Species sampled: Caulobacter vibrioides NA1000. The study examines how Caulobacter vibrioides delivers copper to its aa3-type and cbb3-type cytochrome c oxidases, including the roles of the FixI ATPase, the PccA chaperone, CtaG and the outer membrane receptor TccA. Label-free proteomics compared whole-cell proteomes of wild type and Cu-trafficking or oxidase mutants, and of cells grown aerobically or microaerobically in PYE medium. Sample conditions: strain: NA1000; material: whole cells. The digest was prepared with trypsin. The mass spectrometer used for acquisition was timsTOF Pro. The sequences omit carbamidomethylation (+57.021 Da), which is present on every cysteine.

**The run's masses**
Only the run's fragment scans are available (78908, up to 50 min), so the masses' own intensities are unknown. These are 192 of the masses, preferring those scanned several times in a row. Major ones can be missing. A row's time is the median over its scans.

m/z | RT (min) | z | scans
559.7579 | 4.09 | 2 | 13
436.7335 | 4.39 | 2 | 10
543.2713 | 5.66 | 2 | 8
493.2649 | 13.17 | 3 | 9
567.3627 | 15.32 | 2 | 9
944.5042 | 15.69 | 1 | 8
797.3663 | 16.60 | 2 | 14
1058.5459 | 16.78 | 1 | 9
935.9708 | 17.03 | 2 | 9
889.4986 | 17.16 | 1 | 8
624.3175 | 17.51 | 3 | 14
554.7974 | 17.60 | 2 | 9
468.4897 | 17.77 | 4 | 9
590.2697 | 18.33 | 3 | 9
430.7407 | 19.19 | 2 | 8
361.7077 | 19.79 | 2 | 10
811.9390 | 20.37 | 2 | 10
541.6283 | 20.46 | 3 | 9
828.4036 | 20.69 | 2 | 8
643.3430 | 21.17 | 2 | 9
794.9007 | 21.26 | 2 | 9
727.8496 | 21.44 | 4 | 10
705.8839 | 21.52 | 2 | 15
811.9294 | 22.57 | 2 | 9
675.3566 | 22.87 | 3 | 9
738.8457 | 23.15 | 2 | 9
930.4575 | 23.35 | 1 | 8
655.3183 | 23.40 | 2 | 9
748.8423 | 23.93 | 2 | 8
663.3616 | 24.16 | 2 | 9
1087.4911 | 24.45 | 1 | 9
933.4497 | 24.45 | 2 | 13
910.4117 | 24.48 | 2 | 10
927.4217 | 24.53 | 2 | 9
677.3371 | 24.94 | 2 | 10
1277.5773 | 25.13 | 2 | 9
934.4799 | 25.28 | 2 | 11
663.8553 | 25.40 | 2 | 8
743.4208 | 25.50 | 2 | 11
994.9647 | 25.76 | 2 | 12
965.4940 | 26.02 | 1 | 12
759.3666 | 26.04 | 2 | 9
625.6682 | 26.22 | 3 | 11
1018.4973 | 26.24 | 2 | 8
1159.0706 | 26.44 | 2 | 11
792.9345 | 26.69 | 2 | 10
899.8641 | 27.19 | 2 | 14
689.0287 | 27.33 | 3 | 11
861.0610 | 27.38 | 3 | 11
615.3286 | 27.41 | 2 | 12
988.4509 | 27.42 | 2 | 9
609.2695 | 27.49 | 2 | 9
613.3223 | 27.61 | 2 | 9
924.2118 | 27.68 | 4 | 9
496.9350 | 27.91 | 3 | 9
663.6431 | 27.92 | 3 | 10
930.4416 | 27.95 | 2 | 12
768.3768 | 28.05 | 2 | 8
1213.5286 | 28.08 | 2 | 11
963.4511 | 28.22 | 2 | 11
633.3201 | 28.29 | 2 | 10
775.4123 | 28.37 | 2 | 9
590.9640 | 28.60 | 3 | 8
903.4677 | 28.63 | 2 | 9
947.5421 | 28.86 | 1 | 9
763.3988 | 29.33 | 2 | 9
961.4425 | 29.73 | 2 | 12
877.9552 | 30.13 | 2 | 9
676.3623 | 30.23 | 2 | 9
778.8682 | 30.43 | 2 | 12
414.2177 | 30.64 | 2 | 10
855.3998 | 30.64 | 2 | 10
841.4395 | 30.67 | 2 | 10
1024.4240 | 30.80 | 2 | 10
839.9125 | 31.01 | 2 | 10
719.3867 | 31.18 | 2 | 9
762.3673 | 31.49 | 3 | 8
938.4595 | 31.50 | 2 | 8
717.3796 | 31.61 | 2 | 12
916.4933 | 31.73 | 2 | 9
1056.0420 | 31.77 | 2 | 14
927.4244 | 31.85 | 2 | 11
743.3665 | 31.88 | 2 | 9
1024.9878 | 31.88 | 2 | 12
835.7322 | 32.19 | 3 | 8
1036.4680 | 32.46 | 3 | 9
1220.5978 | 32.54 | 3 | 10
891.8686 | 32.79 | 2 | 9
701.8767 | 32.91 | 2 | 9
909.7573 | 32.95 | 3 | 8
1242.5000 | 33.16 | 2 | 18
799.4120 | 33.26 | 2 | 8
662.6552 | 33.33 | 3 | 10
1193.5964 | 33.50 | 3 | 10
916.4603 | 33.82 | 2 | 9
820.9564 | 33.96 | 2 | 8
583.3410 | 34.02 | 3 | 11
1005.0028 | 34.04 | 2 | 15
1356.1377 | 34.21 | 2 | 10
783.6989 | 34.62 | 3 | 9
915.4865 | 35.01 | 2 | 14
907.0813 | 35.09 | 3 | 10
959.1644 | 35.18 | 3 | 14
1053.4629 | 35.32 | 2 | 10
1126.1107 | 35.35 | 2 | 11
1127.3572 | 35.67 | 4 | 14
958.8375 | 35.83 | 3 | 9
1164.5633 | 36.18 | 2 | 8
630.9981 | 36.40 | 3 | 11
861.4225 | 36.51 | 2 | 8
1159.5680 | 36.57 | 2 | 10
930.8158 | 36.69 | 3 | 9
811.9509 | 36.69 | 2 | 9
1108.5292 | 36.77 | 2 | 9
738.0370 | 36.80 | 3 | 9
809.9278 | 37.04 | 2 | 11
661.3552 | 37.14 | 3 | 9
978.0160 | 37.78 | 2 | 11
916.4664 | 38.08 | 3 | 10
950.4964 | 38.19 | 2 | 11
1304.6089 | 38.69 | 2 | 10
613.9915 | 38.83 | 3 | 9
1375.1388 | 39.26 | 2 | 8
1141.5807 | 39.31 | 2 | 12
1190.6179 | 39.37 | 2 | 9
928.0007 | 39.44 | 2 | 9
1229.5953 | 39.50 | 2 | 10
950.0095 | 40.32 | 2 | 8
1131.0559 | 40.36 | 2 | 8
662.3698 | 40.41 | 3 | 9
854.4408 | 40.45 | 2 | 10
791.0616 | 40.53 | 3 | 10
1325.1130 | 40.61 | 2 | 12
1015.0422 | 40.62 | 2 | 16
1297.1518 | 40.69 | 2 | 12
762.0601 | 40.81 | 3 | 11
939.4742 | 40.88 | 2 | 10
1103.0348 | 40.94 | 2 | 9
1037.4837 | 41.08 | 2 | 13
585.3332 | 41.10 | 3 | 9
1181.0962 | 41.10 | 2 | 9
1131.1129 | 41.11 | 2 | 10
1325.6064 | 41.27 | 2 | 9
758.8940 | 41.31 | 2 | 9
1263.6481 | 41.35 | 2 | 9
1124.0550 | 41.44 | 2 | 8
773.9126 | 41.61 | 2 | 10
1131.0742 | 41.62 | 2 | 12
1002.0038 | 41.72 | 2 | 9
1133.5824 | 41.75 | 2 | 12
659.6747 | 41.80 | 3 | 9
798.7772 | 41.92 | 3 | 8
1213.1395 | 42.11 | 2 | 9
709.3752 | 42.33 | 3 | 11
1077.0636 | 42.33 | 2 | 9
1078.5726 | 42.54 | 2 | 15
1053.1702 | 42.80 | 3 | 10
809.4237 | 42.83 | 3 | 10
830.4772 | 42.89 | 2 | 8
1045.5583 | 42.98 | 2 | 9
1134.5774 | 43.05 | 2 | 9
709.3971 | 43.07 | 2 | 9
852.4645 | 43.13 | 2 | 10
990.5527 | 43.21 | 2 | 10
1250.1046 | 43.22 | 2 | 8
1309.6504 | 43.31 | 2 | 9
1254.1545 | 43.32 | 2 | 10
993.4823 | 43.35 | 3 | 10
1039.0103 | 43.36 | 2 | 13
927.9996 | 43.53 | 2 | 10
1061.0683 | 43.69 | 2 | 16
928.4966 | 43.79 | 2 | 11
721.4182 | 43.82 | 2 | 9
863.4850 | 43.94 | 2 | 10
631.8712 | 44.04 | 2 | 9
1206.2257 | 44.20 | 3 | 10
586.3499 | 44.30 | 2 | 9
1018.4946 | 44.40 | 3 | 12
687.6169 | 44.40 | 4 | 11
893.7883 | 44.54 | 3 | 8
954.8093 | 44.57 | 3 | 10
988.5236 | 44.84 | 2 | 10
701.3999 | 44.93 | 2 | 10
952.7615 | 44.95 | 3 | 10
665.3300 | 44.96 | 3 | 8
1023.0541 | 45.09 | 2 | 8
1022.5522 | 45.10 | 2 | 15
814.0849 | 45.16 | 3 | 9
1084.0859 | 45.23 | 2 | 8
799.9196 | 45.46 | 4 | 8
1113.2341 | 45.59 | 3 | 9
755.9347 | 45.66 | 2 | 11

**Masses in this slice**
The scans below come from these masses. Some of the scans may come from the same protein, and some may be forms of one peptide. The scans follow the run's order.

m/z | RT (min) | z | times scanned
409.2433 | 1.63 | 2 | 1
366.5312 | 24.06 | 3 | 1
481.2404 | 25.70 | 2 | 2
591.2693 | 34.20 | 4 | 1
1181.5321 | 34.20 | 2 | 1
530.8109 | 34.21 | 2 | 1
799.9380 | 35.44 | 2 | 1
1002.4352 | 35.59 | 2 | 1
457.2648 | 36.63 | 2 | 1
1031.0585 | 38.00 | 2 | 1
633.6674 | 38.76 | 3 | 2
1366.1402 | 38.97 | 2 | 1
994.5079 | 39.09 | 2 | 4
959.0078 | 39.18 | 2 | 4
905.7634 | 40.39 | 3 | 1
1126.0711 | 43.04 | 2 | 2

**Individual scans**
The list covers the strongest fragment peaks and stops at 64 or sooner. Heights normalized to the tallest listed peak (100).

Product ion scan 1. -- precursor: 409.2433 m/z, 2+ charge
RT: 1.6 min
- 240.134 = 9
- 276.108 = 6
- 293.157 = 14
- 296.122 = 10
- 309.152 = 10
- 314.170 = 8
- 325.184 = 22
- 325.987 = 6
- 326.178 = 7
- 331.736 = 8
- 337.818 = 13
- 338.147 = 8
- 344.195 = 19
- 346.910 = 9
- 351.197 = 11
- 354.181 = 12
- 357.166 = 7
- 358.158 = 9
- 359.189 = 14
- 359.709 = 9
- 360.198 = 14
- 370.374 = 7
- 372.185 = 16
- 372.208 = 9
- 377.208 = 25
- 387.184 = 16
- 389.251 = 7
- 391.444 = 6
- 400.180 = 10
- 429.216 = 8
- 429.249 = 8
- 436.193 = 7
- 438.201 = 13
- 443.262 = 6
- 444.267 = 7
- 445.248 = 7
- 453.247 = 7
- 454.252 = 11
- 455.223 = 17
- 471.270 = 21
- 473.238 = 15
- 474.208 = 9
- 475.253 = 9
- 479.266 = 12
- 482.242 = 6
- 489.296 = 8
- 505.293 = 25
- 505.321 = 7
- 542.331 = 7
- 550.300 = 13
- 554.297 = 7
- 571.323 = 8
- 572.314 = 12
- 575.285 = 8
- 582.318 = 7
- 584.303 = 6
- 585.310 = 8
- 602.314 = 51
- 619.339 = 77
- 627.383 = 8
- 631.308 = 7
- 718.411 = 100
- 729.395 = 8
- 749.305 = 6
Best match: VVNKETK, probability 98%
Protein: acetyl-CoA C-acyltransferase (CCNA_03575, A0A0H3CFB3)
Annotation:
- 240.134 = 9 = unassigned
- 276.108 = 6 = unassigned
- 293.157 = 14 = unassigned
- 296.122 = 10 = unassigned
- 309.152 = 10 = unassigned
- 314.170 = 8 = unassigned
- 325.184 = 22 = unassigned
- 325.987 = 6 = unassigned
- 326.178 = 7 = unassigned
- 331.736 = 8 = unassigned
- 337.818 = 13 = unassigned
- 338.147 = 8 = unassigned
- 344.195 = 19 = unassigned
- 346.910 = 9 = unassigned
- 351.197 = 11 = y6-17^2+
- 354.181 = 12 = unassigned
- 357.166 = 7 = unassigned
- 358.158 = 9 = unassigned
- 359.189 = 14 = y3-18
- 359.709 = 9 = y6^2+
- 360.198 = 14 = unassigned
- 370.374 = 7 = unassigned
- 372.185 = 16 = unassigned
- 372.208 = 9 = unassigned
- 377.208 = 25 = y3
- 387.184 = 16 = unassigned
- 389.251 = 7 = unassigned
- 391.444 = 6 = unassigned
- 400.180 = 10 = unassigned
- 429.216 = 8 = unassigned
- 429.249 = 8 = unassigned
- 436.193 = 7 = unassigned
- 438.201 = 13 = unassigned
- 443.262 = 6 = unassigned
- 444.267 = 7 = unassigned
- 445.248 = 7 = unassigned
- 453.247 = 7 = unassigned
- 454.252 = 11 = unassigned
- 455.223 = 17 = unassigned
- 471.270 = 21 = unassigned
- 473.238 = 15 = int. NKET
- 474.208 = 9 = unassigned
- 475.253 = 9 = unassigned
- 479.266 = 12 = unassigned
- 482.242 = 6 = unassigned
- 489.296 = 8 = unassigned
- 505.293 = 25 = y4
- 505.321 = 7 = unassigned
- 542.331 = 7 = unassigned
- 550.300 = 13 = unassigned
- 554.297 = 7 = unassigned
- 571.323 = 8 = unassigned
- 572.314 = 12 = unassigned
- 575.285 = 8 = unassigned
- 582.318 = 7 = unassigned
- 584.303 = 6 = unassigned
- 585.310 = 8 = unassigned
- 602.314 = 51 = y5-17
- 619.339 = 77 = y5
- 627.383 = 8 = unassigned
- 631.308 = 7 = unassigned
- 718.411 = 100 = y6
- 729.395 = 8 = unassigned
- 749.305 = 6 = unassigned

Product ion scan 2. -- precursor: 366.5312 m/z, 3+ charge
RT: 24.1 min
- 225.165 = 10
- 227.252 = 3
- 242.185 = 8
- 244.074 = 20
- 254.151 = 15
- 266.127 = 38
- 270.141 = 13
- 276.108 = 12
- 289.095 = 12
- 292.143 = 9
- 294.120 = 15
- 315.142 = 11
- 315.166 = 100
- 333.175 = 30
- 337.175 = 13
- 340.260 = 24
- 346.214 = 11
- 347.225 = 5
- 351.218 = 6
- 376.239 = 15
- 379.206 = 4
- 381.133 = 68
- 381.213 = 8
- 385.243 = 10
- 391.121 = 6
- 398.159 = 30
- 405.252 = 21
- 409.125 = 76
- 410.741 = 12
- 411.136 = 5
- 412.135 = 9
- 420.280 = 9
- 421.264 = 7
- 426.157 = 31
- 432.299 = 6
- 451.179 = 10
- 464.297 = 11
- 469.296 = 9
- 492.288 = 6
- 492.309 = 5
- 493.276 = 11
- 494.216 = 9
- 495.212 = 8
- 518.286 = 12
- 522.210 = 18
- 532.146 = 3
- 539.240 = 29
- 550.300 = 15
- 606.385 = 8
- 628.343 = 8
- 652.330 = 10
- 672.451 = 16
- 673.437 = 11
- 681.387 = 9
Best match: CAGHLLLEGK, probability 99%
Protein: acetyl-CoA C-acyltransferase (CCNA_03575, A0A0H3CFB3)
Annotation:
- 225.165 = 10 = unassigned
- 227.252 = 3 = unassigned
- 242.185 = 8 = unassigned
- 244.074 = 20 = unassigned
- 254.151 = 15 = unassigned
- 266.127 = 38 = int. AGH
- 270.141 = 13 = unassigned
- 276.108 = 12 = unassigned
- 289.095 = 12 = b3
- 292.143 = 9 = unassigned
- 294.120 = 15 = unassigned
- 315.142 = 11 = unassigned
- 315.166 = 100 = y3-18
- 333.175 = 30 = y3
- 337.175 = 13 = unassigned
- 340.260 = 24 = int. LLL
- 346.214 = 11 = unassigned
- 347.225 = 5 = unassigned
- 351.218 = 6 = unassigned
- 376.239 = 15 = unassigned
- 379.206 = 4 = unassigned
- 381.133 = 68 = unassigned
- 381.213 = 8 = unassigned
- 385.243 = 10 = unassigned
- 391.121 = 6 = unassigned
- 398.159 = 30 = a4
- 405.252 = 21 = y7^2+
- 409.125 = 76 = unassigned
- 410.741 = 12 = unassigned
- 411.136 = 5 = unassigned
- 412.135 = 9 = unassigned
- 420.280 = 9 = unassigned
- 421.264 = 7 = unassigned
- 426.157 = 31 = b4
- 432.299 = 6 = unassigned
- 451.179 = 10 = unassigned
- 464.297 = 11 = unassigned
- 469.296 = 9 = unassigned
- 492.288 = 6 = unassigned
- 492.309 = 5 = unassigned
- 493.276 = 11 = unassigned
- 494.216 = 9 = unassigned
- 495.212 = 8 = unassigned
- 518.286 = 12 = unassigned
- 522.210 = 18 = unassigned
- 532.146 = 3 = unassigned
- 539.240 = 29 = b5
- 550.300 = 15 = unassigned
- 606.385 = 8 = unassigned
- 628.343 = 8 = unassigned
- 652.330 = 10 = b6
- 672.451 = 16 = unassigned
- 673.437 = 11 = unassigned
- 681.387 = 9 = unassigned

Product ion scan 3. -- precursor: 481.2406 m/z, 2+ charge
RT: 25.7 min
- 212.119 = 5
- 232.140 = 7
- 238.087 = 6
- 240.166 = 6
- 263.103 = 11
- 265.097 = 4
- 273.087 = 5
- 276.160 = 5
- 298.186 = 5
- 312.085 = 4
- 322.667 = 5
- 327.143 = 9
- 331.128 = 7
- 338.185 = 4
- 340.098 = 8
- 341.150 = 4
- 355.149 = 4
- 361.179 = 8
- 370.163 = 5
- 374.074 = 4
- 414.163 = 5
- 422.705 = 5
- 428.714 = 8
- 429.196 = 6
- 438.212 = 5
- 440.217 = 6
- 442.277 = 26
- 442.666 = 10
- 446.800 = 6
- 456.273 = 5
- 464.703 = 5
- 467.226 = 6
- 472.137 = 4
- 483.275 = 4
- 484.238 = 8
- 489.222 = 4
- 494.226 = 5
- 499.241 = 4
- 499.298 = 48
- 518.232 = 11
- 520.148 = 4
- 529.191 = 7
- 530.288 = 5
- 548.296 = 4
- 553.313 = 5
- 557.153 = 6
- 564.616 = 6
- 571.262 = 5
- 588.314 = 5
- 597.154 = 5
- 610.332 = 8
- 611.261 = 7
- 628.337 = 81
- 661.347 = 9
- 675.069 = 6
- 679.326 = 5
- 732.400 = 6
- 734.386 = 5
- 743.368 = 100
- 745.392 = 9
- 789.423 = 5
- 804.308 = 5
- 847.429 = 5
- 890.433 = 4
Best match: AFDEGPIGR, probability 99%
Protein: Enantioselective peptide amidase (CCNA_02558, A0A0H3C9E2)
Annotation:
- 212.119 = 5 = unassigned
- 232.140 = 7 = y2
- 238.087 = 6 = unassigned
- 240.166 = 6 = unassigned
- 263.103 = 11 = int. FD
- 265.097 = 4 = unassigned
- 273.087 = 5 = unassigned
- 276.160 = 5 = unassigned
- 298.186 = 5 = unassigned
- 312.085 = 4 = unassigned
- 322.667 = 5 = unassigned
- 327.143 = 9 = unassigned
- 331.128 = 7 = unassigned
- 338.185 = 4 = unassigned
- 340.098 = 8 = unassigned
- 341.150 = 4 = unassigned
- 355.149 = 4 = unassigned
- 361.179 = 8 = unassigned
- 370.163 = 5 = unassigned
- 374.074 = 4 = unassigned
- 414.163 = 5 = unassigned
- 422.705 = 5 = unassigned
- 428.714 = 8 = unassigned
- 429.196 = 6 = unassigned
- 438.212 = 5 = unassigned
- 440.217 = 6 = unassigned
- 442.277 = 26 = y4
- 442.666 = 10 = unassigned
- 446.800 = 6 = unassigned
- 456.273 = 5 = unassigned
- 464.703 = 5 = unassigned
- 467.226 = 6 = unassigned
- 472.137 = 4 = unassigned
- 483.275 = 4 = unassigned
- 484.238 = 8 = unassigned
- 489.222 = 4 = unassigned
- 494.226 = 5 = unassigned
- 499.241 = 4 = unassigned
- 499.298 = 48 = y5
- 518.232 = 11 = unassigned
- 520.148 = 4 = unassigned
- 529.191 = 7 = unassigned
- 530.288 = 5 = unassigned
- 548.296 = 4 = unassigned
- 553.313 = 5 = unassigned
- 557.153 = 6 = unassigned
- 564.616 = 6 = unassigned
- 571.262 = 5 = unassigned
- 588.314 = 5 = unassigned
- 597.154 = 5 = unassigned
- 610.332 = 8 = y6-18
- 611.261 = 7 = unassigned
- 628.337 = 81 = y6
- 661.347 = 9 = unassigned
- 675.069 = 6 = unassigned
- 679.326 = 5 = unassigned
- 732.400 = 6 = unassigned
- 734.386 = 5 = unassigned
- 743.368 = 100 = y7
- 745.392 = 9 = unassigned
- 789.423 = 5 = unassigned
- 804.308 = 5 = unassigned
- 847.429 = 5 = unassigned
- 890.433 = 4 = y8

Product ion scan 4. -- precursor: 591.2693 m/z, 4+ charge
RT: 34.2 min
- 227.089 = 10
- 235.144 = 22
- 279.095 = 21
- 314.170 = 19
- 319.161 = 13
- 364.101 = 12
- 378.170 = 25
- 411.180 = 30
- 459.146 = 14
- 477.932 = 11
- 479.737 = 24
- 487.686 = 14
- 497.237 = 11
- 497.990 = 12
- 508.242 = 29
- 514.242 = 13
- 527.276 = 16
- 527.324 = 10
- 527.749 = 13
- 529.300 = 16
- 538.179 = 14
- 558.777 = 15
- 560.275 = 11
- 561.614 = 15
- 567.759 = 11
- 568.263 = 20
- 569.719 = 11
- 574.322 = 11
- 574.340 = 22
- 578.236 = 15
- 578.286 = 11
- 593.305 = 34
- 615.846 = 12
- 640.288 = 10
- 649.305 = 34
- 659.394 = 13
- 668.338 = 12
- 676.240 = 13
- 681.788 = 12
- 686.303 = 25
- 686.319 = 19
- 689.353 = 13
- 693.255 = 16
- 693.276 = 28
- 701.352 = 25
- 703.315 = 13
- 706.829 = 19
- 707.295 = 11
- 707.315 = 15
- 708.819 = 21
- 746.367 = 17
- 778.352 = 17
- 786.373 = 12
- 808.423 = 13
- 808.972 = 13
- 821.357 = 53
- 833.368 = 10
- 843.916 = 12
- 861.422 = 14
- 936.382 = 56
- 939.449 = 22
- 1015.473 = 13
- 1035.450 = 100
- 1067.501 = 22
Best match: ETKEESFVDYVVDKDECNR, probability 90%
Protein: acetyl-CoA C-acyltransferase (CCNA_03575, A0A0H3CFB3)
Annotation:
- 227.089 = 10 = unassigned
- 235.144 = 22 = unassigned
- 279.095 = 21 = unassigned
- 314.170 = 19 = int. VVD
- 319.161 = 13 = unassigned
- 364.101 = 12 = unassigned
- 378.170 = 25 = unassigned
- 411.180 = 30 = y6^2+
- 459.146 = 14 = unassigned
- 477.932 = 11 = unassigned
- 479.737 = 24 = unassigned
- 487.686 = 14 = unassigned
- 497.237 = 11 = unassigned
- 497.990 = 12 = unassigned
- 508.242 = 29 = unassigned
- 514.242 = 13 = unassigned
- 527.276 = 16 = unassigned
- 527.324 = 10 = unassigned
- 527.749 = 13 = unassigned
- 529.300 = 16 = unassigned
- 538.179 = 14 = unassigned
- 558.777 = 15 = unassigned
- 560.275 = 11 = unassigned
- 561.614 = 15 = unassigned
- 567.759 = 11 = y9^2+
- 568.263 = 20 = unassigned
- 569.719 = 11 = unassigned
- 574.322 = 11 = unassigned
- 574.340 = 22 = unassigned
- 578.236 = 15 = y4
- 578.286 = 11 = unassigned
- 593.305 = 34 = unassigned
- 615.846 = 12 = unassigned
- 640.288 = 10 = y10-18^2+
- 649.305 = 34 = y10^2+
- 659.394 = 13 = unassigned
- 668.338 = 12 = unassigned
- 676.240 = 13 = y5-17
- 681.788 = 12 = unassigned
- 686.303 = 25 = b6-18
- 686.319 = 19 = unassigned
- 689.353 = 13 = unassigned
- 693.255 = 16 = y5
- 693.276 = 28 = unassigned
- 701.352 = 25 = unassigned
- 703.315 = 13 = unassigned
- 706.829 = 19 = unassigned
- 707.295 = 11 = unassigned
- 707.315 = 15 = unassigned
- 708.819 = 21 = unassigned
- 746.367 = 17 = unassigned
- 778.352 = 17 = unassigned
- 786.373 = 12 = unassigned
- 808.423 = 13 = unassigned
- 808.972 = 13 = unassigned
- 821.357 = 53 = y6
- 833.368 = 10 = b7-18
- 843.916 = 12 = unassigned
- 861.422 = 14 = unassigned
- 936.382 = 56 = y7
- 939.449 = 22 = unassigned
- 1015.473 = 13 = unassigned
- 1035.450 = 100 = y8
- 1067.501 = 22 = unassigned

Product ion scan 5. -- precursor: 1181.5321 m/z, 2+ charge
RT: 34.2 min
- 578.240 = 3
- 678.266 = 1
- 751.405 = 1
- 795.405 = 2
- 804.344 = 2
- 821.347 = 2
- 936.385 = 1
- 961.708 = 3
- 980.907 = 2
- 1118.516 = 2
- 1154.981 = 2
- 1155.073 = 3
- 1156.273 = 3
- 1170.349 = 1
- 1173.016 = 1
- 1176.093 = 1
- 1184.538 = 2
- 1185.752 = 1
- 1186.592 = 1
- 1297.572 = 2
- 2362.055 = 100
The same neutral mass as scan 4, at another charge and at about the same time. The peaks in common include scan 4's y4, y6 and y7.
Best match: ETKEESFVDYVVDKDECNR, probability 60%
Protein: acetyl-CoA C-acyltransferase (CCNA_03575, A0A0H3CFB3), if the peptide is right
Annotation:
- 578.240 = 3 = y4
- 678.266 = 1 = unassigned
- 751.405 = 1 = unassigned
- 795.405 = 2 = unassigned
- 804.344 = 2 = y6-17
- 821.347 = 2 = y6
- 936.385 = 1 = y7
- 961.708 = 3 = unassigned
- 980.907 = 2 = unassigned
- 1118.516 = 2 = unassigned
- 1154.981 = 2 = unassigned
- 1155.073 = 3 = unassigned
- 1156.273 = 3 = unassigned
- 1170.349 = 1 = unassigned
- 1173.016 = 1 = precursor-17^2+
- 1176.093 = 1 = unassigned
- 1184.538 = 2 = unassigned
- 1185.752 = 1 = unassigned
- 1186.592 = 1 = unassigned
- 1297.572 = 2 = y10
- 2362.055 = 100 = precursor

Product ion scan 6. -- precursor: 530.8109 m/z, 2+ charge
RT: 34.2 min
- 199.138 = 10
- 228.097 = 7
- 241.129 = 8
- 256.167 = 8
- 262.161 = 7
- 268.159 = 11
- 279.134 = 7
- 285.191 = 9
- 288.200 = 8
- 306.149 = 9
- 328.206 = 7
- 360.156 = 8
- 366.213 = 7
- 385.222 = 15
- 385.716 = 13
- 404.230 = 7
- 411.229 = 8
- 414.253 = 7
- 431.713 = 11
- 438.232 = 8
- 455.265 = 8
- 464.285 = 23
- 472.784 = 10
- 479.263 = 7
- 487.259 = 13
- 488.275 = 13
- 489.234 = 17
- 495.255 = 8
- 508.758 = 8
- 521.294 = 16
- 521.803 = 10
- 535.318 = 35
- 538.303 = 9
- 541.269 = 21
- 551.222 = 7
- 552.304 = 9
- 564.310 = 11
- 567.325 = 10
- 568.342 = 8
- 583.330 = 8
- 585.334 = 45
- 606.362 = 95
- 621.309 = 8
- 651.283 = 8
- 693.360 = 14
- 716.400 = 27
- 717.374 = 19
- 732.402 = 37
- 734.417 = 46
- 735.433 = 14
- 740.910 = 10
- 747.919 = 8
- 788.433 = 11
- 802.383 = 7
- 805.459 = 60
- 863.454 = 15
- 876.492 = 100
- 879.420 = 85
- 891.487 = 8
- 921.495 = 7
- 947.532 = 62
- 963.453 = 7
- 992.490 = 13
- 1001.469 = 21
Best match: IAAAQAAGLFK, probability 99%
Protein: acetyl-CoA C-acyltransferase (CCNA_03575, A0A0H3CFB3)
Annotation:
- 199.138 = 10 = unassigned
- 228.097 = 7 = unassigned
- 241.129 = 8 = unassigned
- 256.167 = 8 = b3
- 262.161 = 7 = unassigned
- 268.159 = 11 = unassigned
- 279.134 = 7 = unassigned
- 285.191 = 9 = unassigned
- 288.200 = 8 = unassigned
- 306.149 = 9 = unassigned
- 328.206 = 7 = unassigned
- 360.156 = 8 = unassigned
- 366.213 = 7 = unassigned
- 385.222 = 15 = unassigned
- 385.716 = 13 = unassigned
- 404.230 = 7 = unassigned
- 411.229 = 8 = unassigned
- 414.253 = 7 = unassigned
- 431.713 = 11 = unassigned
- 438.232 = 8 = b5-17
- 455.265 = 8 = b5
- 464.285 = 23 = y4
- 472.784 = 10 = unassigned
- 479.263 = 7 = unassigned
- 487.259 = 13 = unassigned
- 488.275 = 13 = unassigned
- 489.234 = 17 = unassigned
- 495.255 = 8 = unassigned
- 508.758 = 8 = unassigned
- 521.294 = 16 = unassigned
- 521.803 = 10 = precursor-18^2+
- 535.318 = 35 = y5
- 538.303 = 9 = unassigned
- 541.269 = 21 = unassigned
- 551.222 = 7 = unassigned
- 552.304 = 9 = unassigned
- 564.310 = 11 = unassigned
- 567.325 = 10 = unassigned
- 568.342 = 8 = unassigned
- 583.330 = 8 = unassigned
- 585.334 = 45 = unassigned
- 606.362 = 95 = y6
- 621.309 = 8 = unassigned
- 651.283 = 8 = unassigned
- 693.360 = 14 = unassigned
- 716.400 = 27 = unassigned
- 717.374 = 19 = unassigned
- 732.402 = 37 = unassigned
- 734.417 = 46 = y7
- 735.433 = 14 = unassigned
- 740.910 = 10 = unassigned
- 747.919 = 8 = unassigned
- 788.433 = 11 = y8-17
- 802.383 = 7 = unassigned
- 805.459 = 60 = y8
- 863.454 = 15 = unassigned
- 876.492 = 100 = y9
- 879.420 = 85 = unassigned
- 891.487 = 8 = unassigned
- 921.495 = 7 = unassigned
- 947.532 = 62 = y10
- 963.453 = 7 = unassigned
- 992.490 = 13 = unassigned
- 1001.469 = 21 = unassigned

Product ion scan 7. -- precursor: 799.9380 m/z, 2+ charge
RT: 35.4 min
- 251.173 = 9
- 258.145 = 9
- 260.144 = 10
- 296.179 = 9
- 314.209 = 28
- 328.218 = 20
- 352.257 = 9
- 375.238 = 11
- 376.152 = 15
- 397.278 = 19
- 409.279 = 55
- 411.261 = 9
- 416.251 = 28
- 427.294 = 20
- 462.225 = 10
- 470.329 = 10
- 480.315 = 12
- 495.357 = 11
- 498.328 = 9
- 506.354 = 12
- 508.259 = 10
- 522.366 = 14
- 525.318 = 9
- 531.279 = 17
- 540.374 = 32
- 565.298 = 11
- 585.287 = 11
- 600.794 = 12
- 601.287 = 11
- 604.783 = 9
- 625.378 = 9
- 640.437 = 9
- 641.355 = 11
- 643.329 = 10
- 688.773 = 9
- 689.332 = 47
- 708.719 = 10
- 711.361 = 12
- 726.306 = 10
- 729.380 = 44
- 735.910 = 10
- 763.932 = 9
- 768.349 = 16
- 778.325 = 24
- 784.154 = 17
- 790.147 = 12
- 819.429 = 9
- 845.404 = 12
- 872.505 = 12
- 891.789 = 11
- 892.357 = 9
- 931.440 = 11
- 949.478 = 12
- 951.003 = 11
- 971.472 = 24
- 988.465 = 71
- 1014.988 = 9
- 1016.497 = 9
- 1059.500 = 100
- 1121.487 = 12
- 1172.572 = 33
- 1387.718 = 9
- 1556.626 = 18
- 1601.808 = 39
Best match: VLTIIAGSDPTDPATK, probability 99%
Protein: Enantioselective peptide amidase (CCNA_02558, A0A0H3C9E2)
Annotation:
- 251.173 = 9 = unassigned
- 258.145 = 9 = unassigned
- 260.144 = 10 = unassigned
- 296.179 = 9 = unassigned
- 314.209 = 28 = b3
- 328.218 = 20 = unassigned
- 352.257 = 9 = unassigned
- 375.238 = 11 = unassigned
- 376.152 = 15 = unassigned
- 397.278 = 19 = unassigned
- 409.279 = 55 = b4-18
- 411.261 = 9 = unassigned
- 416.251 = 28 = y4
- 427.294 = 20 = b4
- 462.225 = 10 = unassigned
- 470.329 = 10 = unassigned
- 480.315 = 12 = unassigned
- 495.357 = 11 = unassigned
- 498.328 = 9 = unassigned
- 506.354 = 12 = unassigned
- 508.259 = 10 = unassigned
- 522.366 = 14 = b5-18
- 525.318 = 9 = unassigned
- 531.279 = 17 = y5
- 540.374 = 32 = b5
- 565.298 = 11 = unassigned
- 585.287 = 11 = unassigned
- 600.794 = 12 = unassigned
- 601.287 = 11 = unassigned
- 604.783 = 9 = unassigned
- 625.378 = 9 = unassigned
- 640.437 = 9 = unassigned
- 641.355 = 11 = unassigned
- 643.329 = 10 = y13^2+
- 688.773 = 9 = unassigned
- 689.332 = 47 = unassigned
- 708.719 = 10 = unassigned
- 711.361 = 12 = y7-18
- 726.306 = 10 = unassigned
- 729.380 = 44 = y7
- 735.910 = 10 = unassigned
- 763.932 = 9 = unassigned
- 768.349 = 16 = unassigned
- 778.325 = 24 = unassigned
- 784.154 = 17 = unassigned
- 790.147 = 12 = unassigned
- 819.429 = 9 = unassigned
- 845.404 = 12 = unassigned
- 872.505 = 12 = unassigned
- 891.789 = 11 = unassigned
- 892.357 = 9 = unassigned
- 931.440 = 11 = y9
- 949.478 = 12 = unassigned
- 951.003 = 11 = unassigned
- 971.472 = 24 = unassigned
- 988.465 = 71 = y10
- 1014.988 = 9 = unassigned
- 1016.497 = 9 = unassigned
- 1059.500 = 100 = y11
- 1121.487 = 12 = unassigned
- 1172.572 = 33 = y12
- 1387.718 = 9 = unassigned
- 1556.626 = 18 = unassigned
- 1601.808 = 39 = unassigned

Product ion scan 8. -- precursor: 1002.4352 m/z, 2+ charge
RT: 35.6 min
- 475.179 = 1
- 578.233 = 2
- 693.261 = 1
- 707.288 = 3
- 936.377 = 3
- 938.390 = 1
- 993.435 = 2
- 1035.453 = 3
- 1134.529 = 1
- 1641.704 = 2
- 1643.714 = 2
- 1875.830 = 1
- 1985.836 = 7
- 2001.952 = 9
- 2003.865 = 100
Relative to scan 4, the neutral mass is about 358.19 Da lighter. Recurring here: scan 4's y4, y5, y7 and y8.
Best match: EESFVDYVVDKDECNR, probability 90%
Protein: acetyl-CoA C-acyltransferase (CCNA_03575, A0A0H3CFB3)
Annotation:
- 475.179 = 1 = b4-18
- 578.233 = 2 = y4
- 693.261 = 1 = y5
- 707.288 = 3 = b6
- 936.377 = 3 = y7
- 938.390 = 1 = unassigned
- 993.435 = 2 = precursor-18^2+
- 1035.453 = 3 = y8
- 1134.529 = 1 = y9
- 1641.704 = 2 = y13-17
- 1643.714 = 2 = unassigned
- 1875.830 = 1 = unassigned
- 1985.836 = 7 = unassigned
- 2001.952 = 9 = unassigned
- 2003.865 = 100 = precursor

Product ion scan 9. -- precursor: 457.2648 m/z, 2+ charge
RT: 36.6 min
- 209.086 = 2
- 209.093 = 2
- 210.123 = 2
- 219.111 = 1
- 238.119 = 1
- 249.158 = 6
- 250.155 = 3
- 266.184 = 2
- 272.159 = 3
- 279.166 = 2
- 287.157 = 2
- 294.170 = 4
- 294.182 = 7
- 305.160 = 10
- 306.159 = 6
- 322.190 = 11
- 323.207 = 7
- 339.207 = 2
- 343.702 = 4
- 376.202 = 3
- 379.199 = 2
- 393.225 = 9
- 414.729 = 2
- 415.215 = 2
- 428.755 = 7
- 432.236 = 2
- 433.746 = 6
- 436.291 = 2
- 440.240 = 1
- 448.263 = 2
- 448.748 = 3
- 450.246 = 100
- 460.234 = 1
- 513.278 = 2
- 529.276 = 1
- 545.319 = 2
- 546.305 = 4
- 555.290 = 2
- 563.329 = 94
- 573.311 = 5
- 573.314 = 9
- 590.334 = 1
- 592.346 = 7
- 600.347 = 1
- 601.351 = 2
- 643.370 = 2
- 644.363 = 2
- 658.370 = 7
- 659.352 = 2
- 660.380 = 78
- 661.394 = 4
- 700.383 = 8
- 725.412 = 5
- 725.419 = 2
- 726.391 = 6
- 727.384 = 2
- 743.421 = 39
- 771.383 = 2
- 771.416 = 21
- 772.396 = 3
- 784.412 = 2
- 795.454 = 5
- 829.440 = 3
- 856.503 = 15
Best match: GLT[Dehydrated]PLGAFR, probability 90%
Protein: acetyl-CoA C-acyltransferase (CCNA_03575, A0A0H3CFB3)
Annotation:
- 209.086 = 2 = unassigned
- 209.093 = 2 = unassigned
- 210.123 = 2 = unassigned
- 219.111 = 1 = int. AF
- 238.119 = 1 = unassigned
- 249.158 = 6 = unassigned
- 250.155 = 3 = unassigned
- 266.184 = 2 = unassigned
- 272.159 = 3 = unassigned
- 279.166 = 2 = unassigned
- 287.157 = 2 = unassigned
- 294.170 = 4 = unassigned
- 294.182 = 7 = int. LT[Dehydrated]P
- 305.160 = 10 = y2-17
- 306.159 = 6 = unassigned
- 322.190 = 11 = y2
- 323.207 = 7 = unassigned
- 339.207 = 2 = unassigned
- 343.702 = 4 = unassigned
- 376.202 = 3 = y3-17
- 379.199 = 2 = unassigned
- 393.225 = 9 = y3
- 414.729 = 2 = unassigned
- 415.215 = 2 = unassigned
- 428.755 = 7 = y8^2+
- 432.236 = 2 = y4-18
- 433.746 = 6 = unassigned
- 436.291 = 2 = unassigned
- 440.240 = 1 = unassigned
- 448.263 = 2 = precursor-18^2+
- 448.748 = 3 = unassigned
- 450.246 = 100 = y4
- 460.234 = 1 = unassigned
- 513.278 = 2 = unassigned
- 529.276 = 1 = unassigned
- 545.319 = 2 = unassigned
- 546.305 = 4 = y5-17
- 555.290 = 2 = unassigned
- 563.329 = 94 = y5
- 573.311 = 5 = unassigned
- 573.314 = 9 = unassigned
- 590.334 = 1 = unassigned
- 592.346 = 7 = b7
- 600.347 = 1 = unassigned
- 601.351 = 2 = unassigned
- 643.370 = 2 = unassigned
- 644.363 = 2 = unassigned
- 658.370 = 7 = unassigned
- 659.352 = 2 = unassigned
- 660.380 = 78 = y6
- 661.394 = 4 = unassigned
- 700.383 = 8 = unassigned
- 725.412 = 5 = y7-18
- 725.419 = 2 = unassigned
- 726.391 = 6 = y7-17
- 727.384 = 2 = unassigned
- 743.421 = 39 = y7
- 771.383 = 2 = unassigned
- 771.416 = 21 = unassigned
- 772.396 = 3 = unassigned
- 784.412 = 2 = unassigned
- 795.454 = 5 = unassigned
- 829.440 = 3 = unassigned
- 856.503 = 15 = y8

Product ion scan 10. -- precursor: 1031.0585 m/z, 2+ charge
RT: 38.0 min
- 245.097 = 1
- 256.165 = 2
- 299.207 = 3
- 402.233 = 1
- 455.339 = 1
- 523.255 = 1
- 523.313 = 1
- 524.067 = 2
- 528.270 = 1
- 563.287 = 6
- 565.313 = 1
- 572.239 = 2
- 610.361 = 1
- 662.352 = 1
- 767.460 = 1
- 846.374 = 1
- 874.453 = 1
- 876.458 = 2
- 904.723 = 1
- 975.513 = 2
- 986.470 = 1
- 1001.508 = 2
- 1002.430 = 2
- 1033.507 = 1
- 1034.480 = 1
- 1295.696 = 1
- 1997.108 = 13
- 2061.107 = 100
Best match: IAAAQAAGLFKDEIVPM[Oxidation]ATK, probability 60%
Protein: acetyl-CoA C-acyltransferase (CCNA_03575, A0A0H3CFB3), if the peptide is right
Annotation:
- 245.097 = 1 = unassigned
- 256.165 = 2 = b3
- 299.207 = 3 = unassigned
- 402.233 = 1 = y4-64
- 455.339 = 1 = unassigned
- 523.255 = 1 = unassigned
- 523.313 = 1 = unassigned
- 524.067 = 2 = unassigned
- 528.270 = 1 = unassigned
- 563.287 = 6 = y5
- 565.313 = 1 = unassigned
- 572.239 = 2 = unassigned
- 610.361 = 1 = unassigned
- 662.352 = 1 = y6
- 767.460 = 1 = unassigned
- 846.374 = 1 = unassigned
- 874.453 = 1 = unassigned
- 876.458 = 2 = unassigned
- 904.723 = 1 = unassigned
- 975.513 = 2 = unassigned
- 986.470 = 1 = unassigned
- 1001.508 = 2 = y9-18
- 1002.430 = 2 = unassigned
- 1033.507 = 1 = unassigned
- 1034.480 = 1 = unassigned
- 1295.696 = 1 = unassigned
- 1997.108 = 13 = unassigned
- 2061.107 = 100 = precursor

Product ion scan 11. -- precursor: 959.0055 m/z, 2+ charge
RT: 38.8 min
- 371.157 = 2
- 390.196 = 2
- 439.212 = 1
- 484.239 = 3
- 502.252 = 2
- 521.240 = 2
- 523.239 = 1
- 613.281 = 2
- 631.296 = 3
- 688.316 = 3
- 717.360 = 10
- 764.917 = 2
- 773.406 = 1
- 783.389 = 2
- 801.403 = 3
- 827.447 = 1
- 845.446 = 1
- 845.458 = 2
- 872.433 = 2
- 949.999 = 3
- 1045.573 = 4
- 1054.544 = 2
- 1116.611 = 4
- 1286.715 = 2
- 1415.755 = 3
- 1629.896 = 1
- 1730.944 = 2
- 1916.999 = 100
Best match: ADTTLEGLASLKPVMGEGK, probability 99%
Protein: acetyl-CoA C-acyltransferase (CCNA_03575, A0A0H3CFB3)
Annotation:
- 371.157 = 2 = b4-18
- 390.196 = 2 = y4
- 439.212 = 1 = unassigned
- 484.239 = 3 = b5-18
- 502.252 = 2 = b5
- 521.240 = 2 = y5
- 523.239 = 1 = unassigned
- 613.281 = 2 = b6-18
- 631.296 = 3 = b6
- 688.316 = 3 = b7
- 717.360 = 10 = y7
- 764.917 = 2 = y15^2+
- 773.406 = 1 = a8
- 783.389 = 2 = b8-18
- 801.403 = 3 = b8
- 827.447 = 1 = y8-18
- 845.446 = 1 = unassigned
- 845.458 = 2 = y8
- 872.433 = 2 = b9
- 949.999 = 3 = precursor-18^2+
- 1045.573 = 4 = y10
- 1054.544 = 2 = b11-18
- 1116.611 = 4 = y11
- 1286.715 = 2 = y13
- 1415.755 = 3 = y14
- 1629.896 = 1 = y16
- 1730.944 = 2 = y17
- 1916.999 = 100 = precursor

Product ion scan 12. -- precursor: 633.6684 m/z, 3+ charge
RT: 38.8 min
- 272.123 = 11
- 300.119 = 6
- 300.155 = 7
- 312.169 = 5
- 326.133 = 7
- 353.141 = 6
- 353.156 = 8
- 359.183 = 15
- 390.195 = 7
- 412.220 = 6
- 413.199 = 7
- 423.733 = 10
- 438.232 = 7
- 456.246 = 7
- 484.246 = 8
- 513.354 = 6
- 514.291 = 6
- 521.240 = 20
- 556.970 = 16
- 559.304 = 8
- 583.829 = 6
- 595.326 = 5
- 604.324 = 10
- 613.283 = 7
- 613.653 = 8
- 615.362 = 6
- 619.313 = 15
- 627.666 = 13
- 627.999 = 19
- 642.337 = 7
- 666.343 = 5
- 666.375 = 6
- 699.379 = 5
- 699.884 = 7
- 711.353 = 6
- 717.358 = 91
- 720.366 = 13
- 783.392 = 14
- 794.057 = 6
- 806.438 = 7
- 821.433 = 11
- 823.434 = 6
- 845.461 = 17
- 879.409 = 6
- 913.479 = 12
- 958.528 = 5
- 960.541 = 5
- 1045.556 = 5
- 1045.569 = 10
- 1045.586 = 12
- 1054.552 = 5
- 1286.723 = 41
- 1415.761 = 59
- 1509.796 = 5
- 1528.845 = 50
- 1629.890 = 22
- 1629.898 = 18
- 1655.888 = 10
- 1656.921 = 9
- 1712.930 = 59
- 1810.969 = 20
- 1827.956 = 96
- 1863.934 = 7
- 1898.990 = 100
Compared with scan 11, the neutral mass is about 18.01 Da lighter. Shared peaks include scan 11's y4, y5, y7, y8, y10, y13 and y14. Shifted by that mass: that scan's b5 to 484.246, b6 to 613.283, b8 to 783.392, y17 to 1712.930.
Best match: ADTT[Dehydrated]LEGLASLKPVMGEGK, probability 60%; or ADT[Dehydrated]TLEGLASLKPVMGEGK, probability 10%; or ADTTLE[Dehydrated]GLASLKPVMGEGK, probability 10%; or AD[Dehydrated]TTLEGLASLKPVMGEGK, probability 5%
Protein: acetyl-CoA C-acyltransferase (CCNA_03575, A0A0H3CFB3)
Annotation for the first candidate:
- 272.123 = 11 = unassigned
- 300.119 = 6 = int. DTT[Dehydrated]
- 300.155 = 7 = int. LEG
- 312.169 = 5 = unassigned
- 326.133 = 7 = unassigned
- 353.141 = 6 = b4-18
- 353.156 = 8 = unassigned
- 359.183 = 15 = y7^2+
- 390.195 = 7 = y4
- 412.220 = 6 = unassigned
- 413.199 = 7 = unassigned
- 423.733 = 10 = unassigned
- 438.232 = 7 = unassigned
- 456.246 = 7 = a5
- 484.246 = 8 = b5
- 513.354 = 6 = unassigned
- 514.291 = 6 = y10-18^2+
- 521.240 = 20 = y5
- 556.970 = 16 = unassigned
- 559.304 = 8 = unassigned
- 583.829 = 6 = unassigned
- 595.326 = 5 = unassigned
- 604.324 = 10 = unassigned
- 613.283 = 7 = b6
- 613.653 = 8 = unassigned
- 615.362 = 6 = y12^2+
- 619.313 = 15 = unassigned
- 627.666 = 13 = precursor-18^3+
- 627.999 = 19 = precursor-17^3+
- 642.337 = 7 = unassigned
- 666.343 = 5 = unassigned
- 666.375 = 6 = unassigned
- 699.379 = 5 = y14-18^2+
- 699.884 = 7 = y14-18^2+ iso1
- 711.353 = 6 = unassigned
- 717.358 = 91 = y7
- 720.366 = 13 = unassigned
- 783.392 = 14 = b8
- 794.057 = 6 = unassigned
- 806.438 = 7 = y16^2+
- 821.433 = 11 = unassigned
- 823.434 = 6 = unassigned
- 845.461 = 17 = y8
- 879.409 = 6 = unassigned
- 913.479 = 12 = unassigned
- 958.528 = 5 = y9
- 960.541 = 5 = unassigned
- 1045.556 = 5 = unassigned
- 1045.569 = 10 = y10
- 1045.586 = 12 = unassigned
- 1054.552 = 5 = b11
- 1286.723 = 41 = y13
- 1415.761 = 59 = y14
- 1509.796 = 5 = b15
- 1528.845 = 50 = y15
- 1629.890 = 22 = unassigned
- 1629.898 = 18 = unassigned
- 1655.888 = 10 = unassigned
- 1656.921 = 9 = unassigned
- 1712.930 = 59 = y17
- 1810.969 = 20 = unassigned
- 1827.956 = 96 = y18
- 1863.934 = 7 = unassigned
- 1898.990 = 100 = precursor

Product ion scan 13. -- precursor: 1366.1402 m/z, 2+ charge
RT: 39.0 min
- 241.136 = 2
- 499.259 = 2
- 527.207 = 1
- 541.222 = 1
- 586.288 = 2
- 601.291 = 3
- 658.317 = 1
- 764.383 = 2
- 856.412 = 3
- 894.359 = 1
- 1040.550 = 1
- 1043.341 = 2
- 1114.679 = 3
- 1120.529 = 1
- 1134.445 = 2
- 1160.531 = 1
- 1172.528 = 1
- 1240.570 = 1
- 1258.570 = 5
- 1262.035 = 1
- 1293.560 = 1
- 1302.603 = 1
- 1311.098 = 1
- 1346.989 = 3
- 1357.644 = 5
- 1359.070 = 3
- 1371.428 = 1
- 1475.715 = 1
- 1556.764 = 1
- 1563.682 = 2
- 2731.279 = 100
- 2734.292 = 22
Best match: AGLEGAEVEDVVLGCGGPEGATGM[Oxidation]NVAR, probability 60%
Protein: acetyl-CoA C-acyltransferase (CCNA_03575, A0A0H3CFB3), if the peptide is right
Annotation:
- 241.136 = 2 = unassigned
- 499.259 = 2 = b6
- 527.207 = 1 = unassigned
- 541.222 = 1 = unassigned
- 586.288 = 2 = unassigned
- 601.291 = 3 = unassigned
- 658.317 = 1 = unassigned
- 764.383 = 2 = y7
- 856.412 = 3 = b9
- 894.359 = 1 = unassigned
- 1040.550 = 1 = unassigned
- 1043.341 = 2 = unassigned
- 1114.679 = 3 = unassigned
- 1120.529 = 1 = unassigned
- 1134.445 = 2 = unassigned
- 1160.531 = 1 = unassigned
- 1172.528 = 1 = y24-17^2+
- 1240.570 = 1 = unassigned
- 1258.570 = 5 = unassigned
- 1262.035 = 1 = unassigned
- 1293.560 = 1 = unassigned
- 1302.603 = 1 = unassigned
- 1311.098 = 1 = unassigned
- 1346.989 = 3 = unassigned
- 1357.644 = 5 = precursor-17^2+
- 1359.070 = 3 = unassigned
- 1371.428 = 1 = unassigned
- 1475.715 = 1 = unassigned
- 1556.764 = 1 = unassigned
- 1563.682 = 2 = unassigned
- 2731.279 = 100 = precursor
- 2734.292 = 22 = unassigned

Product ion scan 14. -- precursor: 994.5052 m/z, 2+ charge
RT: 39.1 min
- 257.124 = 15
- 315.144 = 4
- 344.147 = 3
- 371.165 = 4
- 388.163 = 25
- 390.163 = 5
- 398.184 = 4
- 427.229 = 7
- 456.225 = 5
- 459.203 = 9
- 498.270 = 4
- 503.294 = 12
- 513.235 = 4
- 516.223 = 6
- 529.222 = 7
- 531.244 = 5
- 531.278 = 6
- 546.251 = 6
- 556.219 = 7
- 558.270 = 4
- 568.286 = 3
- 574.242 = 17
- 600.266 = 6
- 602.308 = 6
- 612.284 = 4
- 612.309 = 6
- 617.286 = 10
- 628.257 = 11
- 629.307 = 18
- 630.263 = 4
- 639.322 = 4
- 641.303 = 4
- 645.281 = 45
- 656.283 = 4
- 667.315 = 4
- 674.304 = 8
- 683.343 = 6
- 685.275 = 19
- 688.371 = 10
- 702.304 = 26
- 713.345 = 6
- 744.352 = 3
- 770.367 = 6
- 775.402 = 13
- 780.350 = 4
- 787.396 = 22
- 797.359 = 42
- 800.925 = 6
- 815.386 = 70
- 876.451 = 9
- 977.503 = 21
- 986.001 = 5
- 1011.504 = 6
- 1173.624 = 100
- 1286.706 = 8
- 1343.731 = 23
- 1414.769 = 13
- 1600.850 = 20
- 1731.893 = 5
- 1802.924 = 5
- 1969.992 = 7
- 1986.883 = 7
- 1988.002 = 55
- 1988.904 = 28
Best match: NAAMWAGLPVTTSGQTINR, probability 99%
Protein: acetyl-CoA C-acyltransferase (CCNA_03575, A0A0H3CFB3)
Annotation:
- 257.124 = 15 = b3
- 315.144 = 4 = int. WAG
- 344.147 = 3 = unassigned
- 371.165 = 4 = unassigned
- 388.163 = 25 = b4
- 390.163 = 5 = unassigned
- 398.184 = 4 = unassigned
- 427.229 = 7 = unassigned
- 456.225 = 5 = unassigned
- 459.203 = 9 = unassigned
- 498.270 = 4 = unassigned
- 503.294 = 12 = y4
- 513.235 = 4 = unassigned
- 516.223 = 6 = unassigned
- 529.222 = 7 = unassigned
- 531.244 = 5 = unassigned
- 531.278 = 6 = unassigned
- 546.251 = 6 = a5
- 556.219 = 7 = unassigned
- 558.270 = 4 = unassigned
- 568.286 = 3 = unassigned
- 574.242 = 17 = b5
- 600.266 = 6 = unassigned
- 602.308 = 6 = unassigned
- 612.284 = 4 = unassigned
- 612.309 = 6 = unassigned
- 617.286 = 10 = a6
- 628.257 = 11 = b6-17
- 629.307 = 18 = unassigned
- 630.263 = 4 = unassigned
- 639.322 = 4 = unassigned
- 641.303 = 4 = unassigned
- 645.281 = 45 = b6
- 656.283 = 4 = unassigned
- 667.315 = 4 = unassigned
- 674.304 = 8 = a7
- 683.343 = 6 = unassigned
- 685.275 = 19 = b7-17
- 688.371 = 10 = y6
- 702.304 = 26 = b7
- 713.345 = 6 = unassigned
- 744.352 = 3 = unassigned
- 770.367 = 6 = unassigned
- 775.402 = 13 = y7
- 780.350 = 4 = unassigned
- 787.396 = 22 = a8
- 797.359 = 42 = unassigned
- 800.925 = 6 = y15^2+
- 815.386 = 70 = b8
- 876.451 = 9 = y8
- 977.503 = 21 = y9
- 986.001 = 5 = precursor-17^2+
- 1011.504 = 6 = b10
- 1173.624 = 100 = y11
- 1286.706 = 8 = y12
- 1343.731 = 23 = y13
- 1414.769 = 13 = y14
- 1600.850 = 20 = y15
- 1731.893 = 5 = y16
- 1802.924 = 5 = y17
- 1969.992 = 7 = unassigned
- 1986.883 = 7 = unassigned
- 1988.002 = 55 = precursor
- 1988.904 = 28 = unassigned

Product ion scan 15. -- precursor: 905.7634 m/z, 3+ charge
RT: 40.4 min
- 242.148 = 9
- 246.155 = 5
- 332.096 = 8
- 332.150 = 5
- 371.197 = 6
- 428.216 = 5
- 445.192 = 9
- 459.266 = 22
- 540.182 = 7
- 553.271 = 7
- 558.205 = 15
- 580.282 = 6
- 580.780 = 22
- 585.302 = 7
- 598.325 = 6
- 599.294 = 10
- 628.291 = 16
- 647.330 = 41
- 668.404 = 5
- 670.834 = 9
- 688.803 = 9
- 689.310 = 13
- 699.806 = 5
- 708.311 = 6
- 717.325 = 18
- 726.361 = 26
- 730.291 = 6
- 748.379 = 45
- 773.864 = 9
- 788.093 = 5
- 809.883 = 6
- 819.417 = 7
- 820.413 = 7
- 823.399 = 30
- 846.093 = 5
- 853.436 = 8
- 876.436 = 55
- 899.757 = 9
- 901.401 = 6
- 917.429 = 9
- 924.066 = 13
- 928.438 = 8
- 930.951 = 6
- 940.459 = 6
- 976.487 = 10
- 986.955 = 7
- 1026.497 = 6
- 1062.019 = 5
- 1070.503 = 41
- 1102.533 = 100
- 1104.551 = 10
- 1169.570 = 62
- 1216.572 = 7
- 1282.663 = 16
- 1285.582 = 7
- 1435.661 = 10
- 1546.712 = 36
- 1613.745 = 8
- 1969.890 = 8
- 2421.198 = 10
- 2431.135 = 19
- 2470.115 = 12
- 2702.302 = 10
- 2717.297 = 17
Best match: AGLEGAEVEDVVLGCGGPEGATGMNVAR, probability 99%
Protein: acetyl-CoA C-acyltransferase (CCNA_03575, A0A0H3CFB3)
Annotation:
- 242.148 = 9 = b3
- 246.155 = 5 = y2
- 332.096 = 8 = unassigned
- 332.150 = 5 = unassigned
- 371.197 = 6 = b4
- 428.216 = 5 = b5
- 445.192 = 9 = unassigned
- 459.266 = 22 = y4
- 540.182 = 7 = unassigned
- 553.271 = 7 = unassigned
- 558.205 = 15 = unassigned
- 580.282 = 6 = y12^2+
- 580.780 = 22 = unassigned
- 585.302 = 7 = unassigned
- 598.325 = 6 = unassigned
- 599.294 = 10 = unassigned
- 628.291 = 16 = b7
- 647.330 = 41 = y6
- 668.404 = 5 = unassigned
- 670.834 = 9 = unassigned
- 688.803 = 9 = y14^2+
- 689.310 = 13 = y14^2+ iso1
- 699.806 = 5 = unassigned
- 708.311 = 6 = y15-18^2+
- 717.325 = 18 = y15^2+
- 726.361 = 26 = unassigned
- 730.291 = 6 = unassigned
- 748.379 = 45 = y7
- 773.864 = 9 = y16^2+
- 788.093 = 5 = unassigned
- 809.883 = 6 = unassigned
- 819.417 = 7 = y8
- 820.413 = 7 = unassigned
- 823.399 = 30 = y17^2+
- 846.093 = 5 = unassigned
- 853.436 = 8 = unassigned
- 876.436 = 55 = y9
- 899.757 = 9 = precursor-18^3+
- 901.401 = 6 = unassigned
- 917.429 = 9 = unassigned
- 924.066 = 13 = unassigned
- 928.438 = 8 = unassigned
- 930.951 = 6 = unassigned
- 940.459 = 6 = unassigned
- 976.487 = 10 = unassigned
- 986.955 = 7 = unassigned
- 1026.497 = 6 = unassigned
- 1062.019 = 5 = unassigned
- 1070.503 = 41 = b11
- 1102.533 = 100 = y11
- 1104.551 = 10 = unassigned
- 1169.570 = 62 = b12
- 1216.572 = 7 = y13
- 1282.663 = 16 = b13
- 1285.582 = 7 = y26-17^2+
- 1435.661 = 10 = unassigned
- 1546.712 = 36 = y16
- 1613.745 = 8 = b17
- 1969.890 = 8 = unassigned
- 2421.198 = 10 = unassigned
- 2431.135 = 19 = unassigned
- 2470.115 = 12 = b26
- 2702.302 = 10 = unassigned
- 2717.297 = 17 = unassigned

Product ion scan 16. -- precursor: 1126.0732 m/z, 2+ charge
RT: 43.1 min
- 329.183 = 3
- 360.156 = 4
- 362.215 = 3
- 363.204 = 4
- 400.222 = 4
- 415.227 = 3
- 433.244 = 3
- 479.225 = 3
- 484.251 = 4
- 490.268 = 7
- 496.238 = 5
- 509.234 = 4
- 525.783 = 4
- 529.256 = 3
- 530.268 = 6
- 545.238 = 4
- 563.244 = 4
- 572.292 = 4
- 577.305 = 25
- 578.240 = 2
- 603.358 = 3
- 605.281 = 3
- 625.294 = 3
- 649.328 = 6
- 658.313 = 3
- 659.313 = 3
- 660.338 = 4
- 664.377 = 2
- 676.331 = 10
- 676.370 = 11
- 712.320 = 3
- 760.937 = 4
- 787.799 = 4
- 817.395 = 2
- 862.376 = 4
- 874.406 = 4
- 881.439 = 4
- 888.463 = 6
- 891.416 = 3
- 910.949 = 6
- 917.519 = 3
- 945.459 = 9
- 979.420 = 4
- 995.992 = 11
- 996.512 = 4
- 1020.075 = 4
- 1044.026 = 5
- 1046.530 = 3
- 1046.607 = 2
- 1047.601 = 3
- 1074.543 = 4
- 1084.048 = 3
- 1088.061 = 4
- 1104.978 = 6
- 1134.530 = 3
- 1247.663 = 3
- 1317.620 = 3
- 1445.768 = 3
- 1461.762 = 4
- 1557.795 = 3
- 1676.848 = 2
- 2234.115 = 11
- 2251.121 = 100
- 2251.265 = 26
Best match: FITAGN[Deamidated]ASQLSDGAAAVVVMEAK, probability 85%
Protein: acetyl-CoA C-acyltransferase (CCNA_03575, A0A0H3CFB3)
Annotation:
- 329.183 = 3 = y3-18
- 360.156 = 4 = int. VME
- 362.215 = 3 = unassigned
- 363.204 = 4 = unassigned
- 400.222 = 4 = int. ASQL
- 415.227 = 3 = b4-18
- 433.244 = 3 = b4
- 479.225 = 3 = unassigned
- 484.251 = 4 = unassigned
- 490.268 = 7 = b5
- 496.238 = 5 = unassigned
- 509.234 = 4 = unassigned
- 525.783 = 4 = unassigned
- 529.256 = 3 = unassigned
- 530.268 = 6 = unassigned
- 545.238 = 4 = unassigned
- 563.244 = 4 = unassigned
- 572.292 = 4 = y12-17^2+
- 577.305 = 25 = y5
- 578.240 = 2 = unassigned
- 603.358 = 3 = unassigned
- 605.281 = 3 = unassigned
- 625.294 = 3 = unassigned
- 649.328 = 6 = unassigned
- 658.313 = 3 = b7-18
- 659.313 = 3 = b7-17
- 660.338 = 4 = unassigned
- 664.377 = 2 = unassigned
- 676.331 = 10 = b7
- 676.370 = 11 = y6
- 712.320 = 3 = unassigned
- 760.937 = 4 = unassigned
- 787.799 = 4 = unassigned
- 817.395 = 2 = unassigned
- 862.376 = 4 = unassigned
- 874.406 = 4 = b9-17
- 881.439 = 4 = y18^2+
- 888.463 = 6 = unassigned
- 891.416 = 3 = b9
- 910.949 = 6 = unassigned
- 917.519 = 3 = y9
- 945.459 = 9 = y20^2+
- 979.420 = 4 = unassigned
- 995.992 = 11 = y21^2+
- 996.512 = 4 = unassigned
- 1020.075 = 4 = unassigned
- 1044.026 = 5 = y22-17^2+
- 1046.530 = 3 = unassigned
- 1046.607 = 2 = unassigned
- 1047.601 = 3 = unassigned
- 1074.543 = 4 = unassigned
- 1084.048 = 3 = unassigned
- 1088.061 = 4 = unassigned
- 1104.978 = 6 = unassigned
- 1134.530 = 3 = unassigned
- 1247.663 = 3 = unassigned
- 1317.620 = 3 = unassigned
- 1445.768 = 3 = unassigned
- 1461.762 = 4 = unassigned
- 1557.795 = 3 = y16-18
- 1676.848 = 2 = unassigned
- 2234.115 = 11 = unassigned
- 2251.121 = 100 = precursor
- 2251.265 = 26 = unassigned

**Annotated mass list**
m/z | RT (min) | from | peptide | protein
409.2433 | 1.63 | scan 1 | VVNKETK | acetyl-CoA C-acyltransferase (A0A0H3CFB3)
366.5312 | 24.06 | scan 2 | CAGHLLLEGK | acetyl-CoA C-acyltransferase (A0A0H3CFB3)
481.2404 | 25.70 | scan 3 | AFDEGPIGR | Enantioselective peptide amidase (A0A0H3C9E2)
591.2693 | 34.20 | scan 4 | ETKEESFVDYVVDKDECNR | acetyl-CoA C-acyltransferase (A0A0H3CFB3)
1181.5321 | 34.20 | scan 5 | ETKEESFVDYVVDKDECNR (uncertain) | acetyl-CoA C-acyltransferase (A0A0H3CFB3), if the peptide is right
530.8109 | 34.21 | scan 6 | IAAAQAAGLFK | acetyl-CoA C-acyltransferase (A0A0H3CFB3)
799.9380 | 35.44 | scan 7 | VLTIIAGSDPTDPATK | Enantioselective peptide amidase (A0A0H3C9E2)
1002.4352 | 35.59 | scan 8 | EESFVDYVVDKDECNR | acetyl-CoA C-acyltransferase (A0A0H3CFB3)
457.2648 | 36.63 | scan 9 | GLT[Dehydrated]PLGAFR | acetyl-CoA C-acyltransferase (A0A0H3CFB3)
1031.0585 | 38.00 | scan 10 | IAAAQAAGLFKDEIVPM[Oxidation]ATK (uncertain) | acetyl-CoA C-acyltransferase (A0A0H3CFB3), if the peptide is right
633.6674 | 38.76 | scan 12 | ADTT[Dehydrated]LEGLASLKPVMGEGK (site uncertain) | acetyl-CoA C-acyltransferase (A0A0H3CFB3)
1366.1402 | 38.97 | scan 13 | AGLEGAEVEDVVLGCGGPEGATGM[Oxidation]NVAR (uncertain) | acetyl-CoA C-acyltransferase (A0A0H3CFB3), if the peptide is right
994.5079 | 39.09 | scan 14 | NAAMWAGLPVTTSGQTINR | acetyl-CoA C-acyltransferase (A0A0H3CFB3)
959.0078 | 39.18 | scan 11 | ADTTLEGLASLKPVMGEGK | acetyl-CoA C-acyltransferase (A0A0H3CFB3)
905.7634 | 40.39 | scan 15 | AGLEGAEVEDVVLGCGGPEGATGMNVAR | acetyl-CoA C-acyltransferase (A0A0H3CFB3)
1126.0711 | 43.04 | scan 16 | FITAGN[Deamidated]ASQLSDGAAAVVVMEAK | acetyl-CoA C-acyltransferase (A0A0H3CFB3)

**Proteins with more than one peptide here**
- Scans 1, 2, 4, 6, 8, 9, 11, 12, 14, 15 and 16: 10 peptides of acetyl-CoA C-acyltransferase (CCNA_03575, A0A0H3CFB3). These scans cover residues 42-88, 179-189, 201-265, 271-279 and 360-369 of its 395 residues. Scans 5, 10 and 13 may belong here too.
- Scans 3 and 7: 2 peptides of Enantioselective peptide amidase (CCNA_02558, A0A0H3C9E2). These scans cover residues 265-280 and 339-347 of its 528 residues.